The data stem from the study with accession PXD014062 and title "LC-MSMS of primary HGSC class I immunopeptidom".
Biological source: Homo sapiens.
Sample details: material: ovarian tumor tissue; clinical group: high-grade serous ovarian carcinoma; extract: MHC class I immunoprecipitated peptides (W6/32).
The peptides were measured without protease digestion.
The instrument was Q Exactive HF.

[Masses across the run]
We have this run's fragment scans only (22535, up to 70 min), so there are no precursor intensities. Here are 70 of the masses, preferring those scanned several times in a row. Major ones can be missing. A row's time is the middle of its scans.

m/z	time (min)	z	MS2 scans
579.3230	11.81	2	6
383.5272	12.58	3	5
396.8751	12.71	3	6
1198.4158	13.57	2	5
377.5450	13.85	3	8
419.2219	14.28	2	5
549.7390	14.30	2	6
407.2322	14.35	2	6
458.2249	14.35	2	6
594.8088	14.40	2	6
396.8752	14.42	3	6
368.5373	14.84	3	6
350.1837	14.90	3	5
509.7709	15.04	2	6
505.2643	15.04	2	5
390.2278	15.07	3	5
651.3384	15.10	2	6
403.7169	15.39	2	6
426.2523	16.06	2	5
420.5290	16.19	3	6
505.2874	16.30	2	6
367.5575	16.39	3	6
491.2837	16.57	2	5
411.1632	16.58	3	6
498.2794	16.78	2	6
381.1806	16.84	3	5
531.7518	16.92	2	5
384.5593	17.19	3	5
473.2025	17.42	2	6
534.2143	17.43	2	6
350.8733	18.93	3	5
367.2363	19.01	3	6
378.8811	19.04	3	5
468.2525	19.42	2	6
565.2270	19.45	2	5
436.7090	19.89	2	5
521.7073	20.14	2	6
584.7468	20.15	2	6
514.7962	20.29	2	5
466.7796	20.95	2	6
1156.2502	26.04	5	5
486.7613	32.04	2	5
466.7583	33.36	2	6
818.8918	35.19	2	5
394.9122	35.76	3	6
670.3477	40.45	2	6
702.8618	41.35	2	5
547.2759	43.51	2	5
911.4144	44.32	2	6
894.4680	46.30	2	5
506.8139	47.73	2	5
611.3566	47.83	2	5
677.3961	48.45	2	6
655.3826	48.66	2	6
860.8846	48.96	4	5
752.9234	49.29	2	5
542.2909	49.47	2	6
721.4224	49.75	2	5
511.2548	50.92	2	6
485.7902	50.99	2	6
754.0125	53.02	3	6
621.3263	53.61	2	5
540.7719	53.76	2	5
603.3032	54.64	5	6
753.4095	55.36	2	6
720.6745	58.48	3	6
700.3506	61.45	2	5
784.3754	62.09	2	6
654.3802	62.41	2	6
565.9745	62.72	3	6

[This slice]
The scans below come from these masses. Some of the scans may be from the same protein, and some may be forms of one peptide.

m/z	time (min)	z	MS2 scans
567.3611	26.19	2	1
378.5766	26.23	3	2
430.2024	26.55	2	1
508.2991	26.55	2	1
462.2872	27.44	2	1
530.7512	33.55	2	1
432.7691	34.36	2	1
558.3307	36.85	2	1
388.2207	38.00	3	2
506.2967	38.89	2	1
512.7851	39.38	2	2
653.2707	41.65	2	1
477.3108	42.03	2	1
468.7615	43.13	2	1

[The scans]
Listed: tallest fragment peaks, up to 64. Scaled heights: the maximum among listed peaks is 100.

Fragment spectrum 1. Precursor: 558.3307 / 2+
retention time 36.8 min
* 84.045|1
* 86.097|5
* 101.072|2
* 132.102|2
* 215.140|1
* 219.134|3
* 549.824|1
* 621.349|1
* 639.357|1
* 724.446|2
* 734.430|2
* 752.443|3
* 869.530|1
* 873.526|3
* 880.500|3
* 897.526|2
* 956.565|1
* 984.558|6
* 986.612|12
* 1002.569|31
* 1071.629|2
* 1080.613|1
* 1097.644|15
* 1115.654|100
Peak annotations: 84.045 = immonium E-H2O, 86.097 = immonium L/I, 101.072 = immonium Q, 132.102 = y1+, 215.140 = a2+, 219.134 = y2+, 639.357 = b5-NH3+, 752.443 = b6-NH3+, 869.530 = a7+, 873.526 = y7+, 880.500 = b7-NH3+, 897.526 = b7+, 956.565 = a8+, 984.558 = b8+, 986.612 = y8+, 1115.654 = precursor+
Proposed peptide: ELRRTLQSL
Probability: 99%
Protein: Cullin-4B (CUL4B, Q13620) (or a close relative)

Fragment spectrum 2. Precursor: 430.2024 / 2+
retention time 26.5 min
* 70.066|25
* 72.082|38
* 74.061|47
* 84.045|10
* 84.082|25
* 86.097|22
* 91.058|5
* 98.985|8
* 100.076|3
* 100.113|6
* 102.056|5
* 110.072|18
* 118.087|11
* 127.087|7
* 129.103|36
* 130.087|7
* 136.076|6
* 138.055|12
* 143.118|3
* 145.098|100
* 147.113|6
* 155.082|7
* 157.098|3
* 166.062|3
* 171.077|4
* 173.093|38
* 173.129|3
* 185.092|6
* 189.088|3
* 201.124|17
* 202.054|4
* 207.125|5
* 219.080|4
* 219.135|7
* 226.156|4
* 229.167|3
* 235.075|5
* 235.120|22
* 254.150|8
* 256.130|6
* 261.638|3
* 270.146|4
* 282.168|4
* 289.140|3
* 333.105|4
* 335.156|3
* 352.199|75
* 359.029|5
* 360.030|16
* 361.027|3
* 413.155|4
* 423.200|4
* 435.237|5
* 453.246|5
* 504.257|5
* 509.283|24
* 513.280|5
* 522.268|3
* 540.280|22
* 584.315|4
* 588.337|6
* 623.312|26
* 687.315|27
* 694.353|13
Peak annotations: 70.066 = immonium P, 72.082 = immonium V, 74.061 = a1+, 100.076 = y1-H2O+, 110.072 = immonium H, 118.087 = y1+, 145.098 = a2+, 155.082 = b2-H2O+, 171.077 = int ST-H2O, 173.093 = b2+, 189.088 = int ST, 207.125 = int PH-CO, 219.080 = int AM[Oxidation], 235.075 = int M[Oxidation]S, 235.120 = int PH, 256.130 = b3-CH4SO+, 261.638 = y5-H2O++, 335.156 = y6-H2O++, 352.199 = y3+, 423.200 = int STPH, 435.237 = y4-H2O+, 453.246 = y4+, 522.268 = y5-H2O+, 540.280 = y5+, 623.312 = y6-CH4SO+, 687.315 = y6+, 694.353 = y7-CH4SO+
Proposed peptide: TAM[Oxidation]STPHV
Probability: 98%
Protein: Moesin (MSN, P26038)

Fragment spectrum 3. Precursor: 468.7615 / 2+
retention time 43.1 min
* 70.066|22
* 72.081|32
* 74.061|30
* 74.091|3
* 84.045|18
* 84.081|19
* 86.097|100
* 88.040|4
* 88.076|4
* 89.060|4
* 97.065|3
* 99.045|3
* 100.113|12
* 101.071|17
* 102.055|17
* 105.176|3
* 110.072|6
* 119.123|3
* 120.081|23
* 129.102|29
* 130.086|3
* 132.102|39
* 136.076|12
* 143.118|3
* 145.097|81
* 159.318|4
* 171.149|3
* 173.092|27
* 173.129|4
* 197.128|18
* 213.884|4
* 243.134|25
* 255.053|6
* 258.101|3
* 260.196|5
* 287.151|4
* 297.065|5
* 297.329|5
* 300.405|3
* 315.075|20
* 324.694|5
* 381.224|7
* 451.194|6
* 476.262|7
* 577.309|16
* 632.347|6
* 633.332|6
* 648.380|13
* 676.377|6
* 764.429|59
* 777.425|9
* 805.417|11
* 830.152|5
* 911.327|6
Peak annotations: 72.081 = immonium V, 74.061 = a1+, 84.045 = immonium E-H2O, 86.097 = immonium L/I, 102.055 = immonium E, 120.081 = immonium F, 132.102 = y1+, 145.097 = a2+, 173.092 = b2+, 243.134 = y2-H2O+, 476.262 = b4+, 577.309 = b5+, 648.380 = a6+, 676.377 = b6+, 764.429 = y6+, 777.425 = a7+, 805.417 = b7+
Proposed peptide: TAFRTVEI
Probability: 99%
Protein: H(+)/Cl(-) exchange transporter 7 (CLCN7, P51798)

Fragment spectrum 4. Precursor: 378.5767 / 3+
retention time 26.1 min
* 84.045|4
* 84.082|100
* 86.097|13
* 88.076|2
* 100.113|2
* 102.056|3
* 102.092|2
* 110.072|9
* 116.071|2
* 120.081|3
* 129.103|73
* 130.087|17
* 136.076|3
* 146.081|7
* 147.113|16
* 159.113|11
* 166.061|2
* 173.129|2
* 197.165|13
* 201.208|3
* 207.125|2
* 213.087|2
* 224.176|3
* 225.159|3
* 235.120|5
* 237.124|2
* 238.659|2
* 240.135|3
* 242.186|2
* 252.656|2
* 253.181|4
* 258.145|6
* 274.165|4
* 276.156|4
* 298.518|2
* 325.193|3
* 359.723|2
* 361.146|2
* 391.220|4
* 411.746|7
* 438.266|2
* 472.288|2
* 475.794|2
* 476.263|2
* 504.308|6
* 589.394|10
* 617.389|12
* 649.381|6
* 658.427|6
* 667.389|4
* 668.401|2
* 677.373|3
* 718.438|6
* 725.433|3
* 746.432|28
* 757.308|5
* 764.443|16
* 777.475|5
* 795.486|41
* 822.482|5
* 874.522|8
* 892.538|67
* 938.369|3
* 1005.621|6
Peak annotations: 84.045 = immonium E-H2O, 84.082 = immonium K-NH3, 86.097 = immonium L/I, 102.056 = immonium E, 110.072 = immonium H, 129.103 = y1-H2O+, 130.087 = y1-NH3+, 147.113 = y1+, 224.176 = b2-H2O+, 225.159 = b2-NH3+, 242.186 = b2+, 258.145 = y2-H2O+, 276.156 = y2+, 391.220 = int PHR, 504.308 = int LPHR, 617.389 = int PHRLI, 658.427 = y5+, 746.432 = int PHRLIE, 777.475 = y6-H2O+, 795.486 = y6+, 874.522 = y7-H2O+, 892.538 = y7+, 1005.621 = y8+
Proposed peptide: KLPHRLIEK
Probability: 99%
Protein: Class E basic helix-loop-helix protein 41 (BHLHE41, Q9C0J9) (or a close relative)

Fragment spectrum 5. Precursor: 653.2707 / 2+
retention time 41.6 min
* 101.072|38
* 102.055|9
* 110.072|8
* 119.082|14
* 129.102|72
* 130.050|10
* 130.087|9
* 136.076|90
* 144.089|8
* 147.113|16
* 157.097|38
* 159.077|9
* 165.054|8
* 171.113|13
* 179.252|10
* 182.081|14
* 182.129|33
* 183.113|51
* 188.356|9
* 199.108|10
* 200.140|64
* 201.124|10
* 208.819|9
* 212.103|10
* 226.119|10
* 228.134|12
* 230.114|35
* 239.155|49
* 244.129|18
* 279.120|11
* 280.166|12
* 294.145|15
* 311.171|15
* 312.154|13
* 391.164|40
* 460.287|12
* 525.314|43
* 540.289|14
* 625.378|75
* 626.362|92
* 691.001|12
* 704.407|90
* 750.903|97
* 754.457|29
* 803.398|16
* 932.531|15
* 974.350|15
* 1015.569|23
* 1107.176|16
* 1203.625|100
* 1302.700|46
Peak annotations: nothing assigned
Proposed peptide: no reliable match

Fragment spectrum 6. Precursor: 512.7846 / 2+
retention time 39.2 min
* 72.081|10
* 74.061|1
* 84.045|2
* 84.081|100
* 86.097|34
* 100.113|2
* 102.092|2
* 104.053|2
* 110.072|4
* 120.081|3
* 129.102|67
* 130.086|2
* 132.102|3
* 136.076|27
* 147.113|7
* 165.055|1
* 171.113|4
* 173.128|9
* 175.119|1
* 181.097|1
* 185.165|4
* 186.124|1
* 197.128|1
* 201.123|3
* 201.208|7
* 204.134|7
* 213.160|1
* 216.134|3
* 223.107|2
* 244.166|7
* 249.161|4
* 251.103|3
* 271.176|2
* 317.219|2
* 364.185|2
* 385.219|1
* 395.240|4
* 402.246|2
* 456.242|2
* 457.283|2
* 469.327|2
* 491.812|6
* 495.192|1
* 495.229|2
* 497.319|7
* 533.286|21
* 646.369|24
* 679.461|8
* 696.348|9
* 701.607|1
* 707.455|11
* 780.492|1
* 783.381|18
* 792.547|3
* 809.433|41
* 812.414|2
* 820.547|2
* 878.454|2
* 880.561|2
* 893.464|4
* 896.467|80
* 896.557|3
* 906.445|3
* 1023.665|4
Peak annotations: 84.081 = immonium K-NH3, 86.097 = immonium L/I, 104.053 = immonium M, 132.102 = y1+, 136.076 = immonium Y, 216.134 = b2+, 223.107 = int SY-CO, 251.103 = int SY, 271.176 = y2-NH3+, 364.185 = int SYL, 385.219 = y3-NH3+, 402.246 = y3+, 495.229 = int SYLM, 533.286 = y4+, 646.369 = y5+, 809.433 = y6+, 878.454 = y7-H2O+, 893.464 = b7+, 896.467 = y7+
Proposed peptide: KSYLMNRL
Probability: 99%
Protein: Guanylate-binding protein 4 (GBP4, Q96PP9)

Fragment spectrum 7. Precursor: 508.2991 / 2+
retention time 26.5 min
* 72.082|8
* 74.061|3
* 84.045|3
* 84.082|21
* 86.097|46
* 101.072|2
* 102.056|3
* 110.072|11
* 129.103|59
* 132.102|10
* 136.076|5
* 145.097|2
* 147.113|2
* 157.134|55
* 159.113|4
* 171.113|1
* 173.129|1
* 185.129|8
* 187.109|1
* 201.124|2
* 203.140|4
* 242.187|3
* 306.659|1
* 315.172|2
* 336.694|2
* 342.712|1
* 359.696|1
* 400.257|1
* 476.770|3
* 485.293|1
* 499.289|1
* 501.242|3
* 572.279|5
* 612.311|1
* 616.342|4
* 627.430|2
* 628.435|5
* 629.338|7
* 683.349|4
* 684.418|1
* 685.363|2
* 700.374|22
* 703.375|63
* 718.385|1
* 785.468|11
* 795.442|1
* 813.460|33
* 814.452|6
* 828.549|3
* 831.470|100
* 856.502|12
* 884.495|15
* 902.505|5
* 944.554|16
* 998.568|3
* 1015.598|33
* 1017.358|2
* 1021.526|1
Peak annotations: 84.045 = immonium E-H2O, 84.082 = immonium K-NH3, 86.097 = immonium L/I, 101.072 = immonium Q, 102.056 = immonium E, 132.102 = y1+, 157.134 = a2+, 185.129 = b2+, 203.140 = y2+, 242.187 = int LK, 342.712 = b6++, 400.257 = b4+, 499.289 = precursor-H2O++, 501.242 = int SRQE, 616.342 = y5+, 684.418 = b6+, 685.363 = y6-H2O+, 703.375 = y6+, 785.468 = a7+, 795.442 = b7-H2O+, 813.460 = b7+, 831.470 = y7+, 856.502 = a8+, 884.495 = b8+, 944.554 = y8+, 1015.598 = precursor+
Proposed peptide: ALKSRQEAL
Probability: 99%
Protein: FERM domain-containing protein 4A (FRMD4A, Q9P2Q2)

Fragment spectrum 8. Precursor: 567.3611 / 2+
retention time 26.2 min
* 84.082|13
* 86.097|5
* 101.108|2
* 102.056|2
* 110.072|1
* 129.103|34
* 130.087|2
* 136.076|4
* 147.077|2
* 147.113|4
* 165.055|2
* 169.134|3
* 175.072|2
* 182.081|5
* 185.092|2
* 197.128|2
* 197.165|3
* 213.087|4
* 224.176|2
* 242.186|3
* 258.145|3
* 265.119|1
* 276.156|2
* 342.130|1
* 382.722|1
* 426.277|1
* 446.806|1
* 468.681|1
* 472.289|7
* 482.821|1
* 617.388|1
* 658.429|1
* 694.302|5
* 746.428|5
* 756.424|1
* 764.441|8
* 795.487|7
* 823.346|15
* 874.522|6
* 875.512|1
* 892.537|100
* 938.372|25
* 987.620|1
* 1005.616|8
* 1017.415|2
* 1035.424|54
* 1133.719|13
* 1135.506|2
Same neutral mass as scan 4, in a different charge state and at about the same time. The peaks in common include scan 4's b2+, y1+, y2+, y5+, y6+, y7+ and y8+.
Peak annotations: 84.082 = immonium K-NH3, 86.097 = immonium L/I, 101.108 = a1+, 102.056 = immonium E, 110.072 = immonium H, 129.103 = y1-H2O+, 130.087 = y1-NH3+, 147.113 = y1+, 224.176 = b2-H2O+, 242.186 = b2+, 258.145 = y2-H2O+, 276.156 = y2+, 617.388 = int PHRLI, 658.429 = y5+, 746.428 = int PHRLIE, 795.487 = y6+, 874.522 = y7-H2O+, 875.512 = y7-NH3+, 892.537 = y7+, 987.620 = b8+, 1005.616 = y8+, 1133.719 = precursor+
Proposed peptide: KLPHRLIEK
Probability: 99%
Protein: Class E basic helix-loop-helix protein 41 (BHLHE41, Q9C0J9) (or a close relative)

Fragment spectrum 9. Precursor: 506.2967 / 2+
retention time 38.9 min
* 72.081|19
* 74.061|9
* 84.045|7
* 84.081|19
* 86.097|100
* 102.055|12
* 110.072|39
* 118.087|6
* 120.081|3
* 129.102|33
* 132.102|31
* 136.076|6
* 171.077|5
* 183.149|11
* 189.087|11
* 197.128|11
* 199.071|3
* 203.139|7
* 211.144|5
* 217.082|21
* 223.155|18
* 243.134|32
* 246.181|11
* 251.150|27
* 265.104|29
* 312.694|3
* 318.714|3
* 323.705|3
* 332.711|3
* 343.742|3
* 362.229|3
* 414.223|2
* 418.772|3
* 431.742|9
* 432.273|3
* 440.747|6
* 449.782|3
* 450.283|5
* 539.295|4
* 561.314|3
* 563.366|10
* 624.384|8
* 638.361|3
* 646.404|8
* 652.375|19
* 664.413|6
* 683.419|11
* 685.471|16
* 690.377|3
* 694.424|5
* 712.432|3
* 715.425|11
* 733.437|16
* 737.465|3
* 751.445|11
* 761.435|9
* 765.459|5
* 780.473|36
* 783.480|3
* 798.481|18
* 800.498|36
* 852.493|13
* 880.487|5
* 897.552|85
Peak annotations: 74.061 = immonium T, 84.045 = immonium E-H2O, 84.081 = immonium K-NH3, 86.097 = immonium L/I, 102.055 = immonium E, 110.072 = immonium H, 132.102 = y1+, 223.155 = a2+, 243.134 = y2-H2O+, 251.150 = b2+, 323.705 = b6-H2O++, 332.711 = b6++, 431.742 = b8-H2O++, 432.273 = b4-H2O+, 440.747 = b8++, 450.283 = b4+, 563.366 = b5+, 646.404 = b6-H2O+, 664.413 = b6+, 733.437 = b7-H2O+, 751.445 = b7+, 761.435 = y7+, 852.493 = a8+, 880.487 = b8+
Proposed peptide: HLKALTSEL
Probability: 90%
Protein: Moesin (MSN, P26038)
Apparently also in the isolation window: LPDGRIIKV, 2+, precursor 505.82. Ions: 118.087 = y1+, 211.144 = b2+, 246.181 = y2+, 539.295 = b5+, 652.375 = b6+, 685.471 = y6+, 765.459 = b7+, 800.498 = y7+, 897.552 = y8+

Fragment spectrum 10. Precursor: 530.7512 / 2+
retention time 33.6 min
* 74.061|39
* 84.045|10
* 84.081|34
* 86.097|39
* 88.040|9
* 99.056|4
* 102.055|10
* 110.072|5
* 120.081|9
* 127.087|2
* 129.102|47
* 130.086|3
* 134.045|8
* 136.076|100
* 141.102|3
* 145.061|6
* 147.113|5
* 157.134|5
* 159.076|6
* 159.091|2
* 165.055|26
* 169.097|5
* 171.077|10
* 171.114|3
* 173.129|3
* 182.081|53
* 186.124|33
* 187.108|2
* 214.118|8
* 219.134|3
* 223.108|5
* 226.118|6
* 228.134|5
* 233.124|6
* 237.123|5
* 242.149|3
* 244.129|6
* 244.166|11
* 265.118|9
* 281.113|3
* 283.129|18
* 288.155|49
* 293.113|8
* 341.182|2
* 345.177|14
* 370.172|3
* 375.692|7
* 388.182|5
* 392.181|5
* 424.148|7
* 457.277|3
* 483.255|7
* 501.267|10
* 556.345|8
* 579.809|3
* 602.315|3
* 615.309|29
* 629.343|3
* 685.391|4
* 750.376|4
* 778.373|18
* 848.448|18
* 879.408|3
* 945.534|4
Peak annotations: 74.061 = immonium T, 84.081 = immonium K-NH3, 86.097 = immonium L/I, 88.040 = immonium D, 136.076 = immonium Y, 145.061 = b2+, 182.081 = y1+, 265.118 = y2-H2O+, 283.129 = y2+, 370.172 = b4-H2O+, 388.182 = b4+, 483.255 = b5-H2O+, 501.267 = b5+, 615.309 = b6+, 750.376 = a7+, 778.373 = b7+
Proposed peptide: GSDKINYTY
Probability: 95%
Protein: NF-kappa-B-repressing factor (NKRF, O15226)

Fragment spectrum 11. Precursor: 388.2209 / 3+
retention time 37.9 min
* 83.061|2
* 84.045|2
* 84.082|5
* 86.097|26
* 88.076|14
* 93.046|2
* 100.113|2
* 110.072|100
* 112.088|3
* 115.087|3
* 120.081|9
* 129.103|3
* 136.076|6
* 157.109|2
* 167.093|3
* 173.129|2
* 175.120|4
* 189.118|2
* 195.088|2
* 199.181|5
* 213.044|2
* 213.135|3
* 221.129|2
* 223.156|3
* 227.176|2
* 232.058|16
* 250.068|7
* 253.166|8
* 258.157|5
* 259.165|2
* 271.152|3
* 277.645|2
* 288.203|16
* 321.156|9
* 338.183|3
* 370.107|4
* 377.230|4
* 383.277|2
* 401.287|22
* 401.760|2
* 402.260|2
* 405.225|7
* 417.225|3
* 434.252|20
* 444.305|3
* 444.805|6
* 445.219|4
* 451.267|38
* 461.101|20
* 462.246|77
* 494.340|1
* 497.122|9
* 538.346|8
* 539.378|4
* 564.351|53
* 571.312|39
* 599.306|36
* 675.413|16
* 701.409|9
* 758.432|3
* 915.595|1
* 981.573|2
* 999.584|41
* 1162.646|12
Peak annotations: 86.097 = immonium L/I, 110.072 = immonium H, 112.088 = immonium R-NH3, 120.081 = immonium F, 136.076 = immonium Y, 167.093 = int GH-CO, 195.088 = int GH, 199.181 = int LL-CO, 227.176 = int LL, 258.157 = b2+, 321.156 = y2-NH3+, 338.183 = y2+, 377.230 = a3+, 383.277 = int LLR, 405.225 = b3+, 434.252 = a4+, 445.219 = b4-NH3+, 451.267 = y3+, 462.246 = b4+, 564.351 = y4+, 571.312 = a5+, 599.306 = b5+, 701.409 = y5+, 758.432 = y6+, 981.573 = b8+, 1162.646 = precursor+
Proposed peptide: RTFGHLLRY
Probability: 99%
Protein: 26S proteasome non-ATPase regulatory subunit 2 (PSMD2, Q13200)

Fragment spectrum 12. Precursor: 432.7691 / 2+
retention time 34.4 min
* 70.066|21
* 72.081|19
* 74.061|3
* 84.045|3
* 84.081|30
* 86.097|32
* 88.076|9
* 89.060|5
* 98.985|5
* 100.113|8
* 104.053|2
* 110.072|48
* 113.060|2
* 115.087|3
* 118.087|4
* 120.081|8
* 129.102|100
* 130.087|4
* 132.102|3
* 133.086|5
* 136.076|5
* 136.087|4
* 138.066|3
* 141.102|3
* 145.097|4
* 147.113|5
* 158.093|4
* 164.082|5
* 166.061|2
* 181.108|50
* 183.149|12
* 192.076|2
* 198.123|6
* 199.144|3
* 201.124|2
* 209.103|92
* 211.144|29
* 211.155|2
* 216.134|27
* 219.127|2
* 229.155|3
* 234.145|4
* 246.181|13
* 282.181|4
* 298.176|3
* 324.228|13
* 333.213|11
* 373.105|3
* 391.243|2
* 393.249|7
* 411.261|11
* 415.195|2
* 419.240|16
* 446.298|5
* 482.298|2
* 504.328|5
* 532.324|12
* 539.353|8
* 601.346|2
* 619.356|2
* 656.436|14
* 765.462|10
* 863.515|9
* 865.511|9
Peak annotations: 70.066 = immonium P, 72.081 = immonium V, 84.081 = immonium K-NH3, 86.097 = immonium L/I, 110.072 = immonium H, 118.087 = y1+, 181.108 = a2+, 183.149 = int PL-CO, 198.123 = int SK-H2O, 201.124 = int LS, 209.103 = b2+, 211.144 = int PL, 216.134 = int SK, 229.155 = y2-NH3+, 246.181 = y2+, 282.181 = int APL, 324.228 = int PLL, 333.213 = y3+, 391.243 = a4+, 411.261 = int PLLS, 419.240 = b4+, 446.298 = y4+, 504.328 = a5+, 532.324 = b5+, 539.353 = int PLLSK, 601.346 = b6-H2O+, 619.356 = b6+, 656.436 = y6+
Proposed peptide: HAPLLSKV
Probability: 99%
Protein: Rho GTPase-activating protein 28 (ARHGAP28, Q9P2N2)

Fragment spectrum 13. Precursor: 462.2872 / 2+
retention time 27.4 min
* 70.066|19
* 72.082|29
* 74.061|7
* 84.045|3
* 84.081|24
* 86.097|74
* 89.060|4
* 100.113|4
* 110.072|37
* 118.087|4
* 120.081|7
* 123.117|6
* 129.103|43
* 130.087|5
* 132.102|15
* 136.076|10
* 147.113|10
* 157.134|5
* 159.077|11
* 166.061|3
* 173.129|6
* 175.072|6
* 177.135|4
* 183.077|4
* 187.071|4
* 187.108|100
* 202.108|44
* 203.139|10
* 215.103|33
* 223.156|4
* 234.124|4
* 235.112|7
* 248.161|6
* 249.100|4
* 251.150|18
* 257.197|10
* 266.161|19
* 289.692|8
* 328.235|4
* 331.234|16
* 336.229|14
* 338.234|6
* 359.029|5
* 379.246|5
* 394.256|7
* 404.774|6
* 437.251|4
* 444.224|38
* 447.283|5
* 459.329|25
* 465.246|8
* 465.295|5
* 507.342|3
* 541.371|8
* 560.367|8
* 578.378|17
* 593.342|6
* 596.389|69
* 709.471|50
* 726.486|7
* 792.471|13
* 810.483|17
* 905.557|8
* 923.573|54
Peak annotations: 72.082 = immonium V, 84.081 = immonium K-NH3, 86.097 = immonium L/I, 110.072 = immonium H, 132.102 = y1+, 187.108 = a2+, 203.139 = y2+, 215.103 = b2+, 223.156 = int LH-CO, 251.150 = int LH, 257.197 = int KK, 266.161 = int HK, 328.235 = int KKA, 331.234 = y3+, 379.246 = int LHK, 394.256 = int HKK, 404.774 = y7++, 437.251 = a4+, 459.329 = y4+, 465.246 = b4+, 465.295 = int HKKA, 507.342 = int LHKK, 593.342 = b5+, 596.389 = y5+, 709.471 = y6+, 792.471 = b7+, 923.573 = precursor+
Proposed peptide: DVLHKKAL
Probability: 99%
Protein: Dexamethasone-induced Ras-related protein 1 (RASD1, Q9Y272)

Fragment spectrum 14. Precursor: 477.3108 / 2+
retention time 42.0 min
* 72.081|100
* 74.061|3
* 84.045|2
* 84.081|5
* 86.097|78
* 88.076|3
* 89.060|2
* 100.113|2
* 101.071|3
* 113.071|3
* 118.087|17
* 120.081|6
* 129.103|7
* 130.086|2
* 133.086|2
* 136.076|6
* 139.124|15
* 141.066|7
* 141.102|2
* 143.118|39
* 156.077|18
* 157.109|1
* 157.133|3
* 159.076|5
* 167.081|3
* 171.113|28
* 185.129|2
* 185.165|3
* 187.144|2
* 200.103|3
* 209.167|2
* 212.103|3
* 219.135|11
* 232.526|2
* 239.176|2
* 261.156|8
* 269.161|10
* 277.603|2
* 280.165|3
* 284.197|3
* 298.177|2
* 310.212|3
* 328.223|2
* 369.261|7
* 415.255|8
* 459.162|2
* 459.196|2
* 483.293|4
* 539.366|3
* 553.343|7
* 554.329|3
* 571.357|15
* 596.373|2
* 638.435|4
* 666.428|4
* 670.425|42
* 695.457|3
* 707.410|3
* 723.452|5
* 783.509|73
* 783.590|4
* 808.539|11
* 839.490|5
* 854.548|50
Peak annotations: 72.081 = immonium V, 86.097 = immonium L/I, 118.087 = y1+, 143.118 = a2+, 157.133 = int AI-CO, 171.113 = b2+, 185.129 = int AI, 280.165 = int PSI-H2O, 284.197 = b3+, 298.177 = int PSI, 369.261 = int IVR, 415.255 = y4+, 539.366 = b5+, 553.343 = y5-H2O+, 554.329 = y5-NH3+, 571.357 = y5+, 670.425 = y6+, 695.457 = a7+, 723.452 = b7+, 783.509 = y7+, 854.548 = y8+
Proposed peptide: VAIVRPSIV
Probability: 98%
Protein: Fatty acyl-CoA reductase 1 (FAR1, Q8WVX9)

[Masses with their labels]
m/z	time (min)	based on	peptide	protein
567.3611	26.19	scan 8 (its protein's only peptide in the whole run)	KLPHRLIEK	BHLHE41 (or a close relative) (rests on one peptide)
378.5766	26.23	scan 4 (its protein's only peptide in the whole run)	KLPHRLIEK	BHLHE41 (or a close relative) (rests on one peptide)
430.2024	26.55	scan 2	TAM[Oxidation]STPHV	MSN
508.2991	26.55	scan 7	ALKSRQEAL	FRMD4A
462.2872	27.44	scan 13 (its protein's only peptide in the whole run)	DVLHKKAL	RASD1 (rests on one peptide)
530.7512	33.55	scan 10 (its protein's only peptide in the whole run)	GSDKINYTY	NKRF (rests on one peptide)
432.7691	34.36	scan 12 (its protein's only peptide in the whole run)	HAPLLSKV	ARHGAP28 (rests on one peptide)
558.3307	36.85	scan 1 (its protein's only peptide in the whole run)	ELRRTLQSL	CUL4B (or a close relative) (rests on one peptide)
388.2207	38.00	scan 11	RTFGHLLRY	PSMD2
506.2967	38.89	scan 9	HLKALTSEL	MSN
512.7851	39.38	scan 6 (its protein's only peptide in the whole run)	KSYLMNRL	GBP4 (rests on one peptide)
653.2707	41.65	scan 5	unlabelled	-
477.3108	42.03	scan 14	VAIVRPSIV	FAR1
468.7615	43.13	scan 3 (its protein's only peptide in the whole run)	TAFRTVEI	CLCN7 (rests on one peptide)

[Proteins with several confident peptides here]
- Scans 2 and 9: 2 peptides of Moesin (MSN, P26038). These scans cover residues 465-472 and 521-529 of its 577 residues.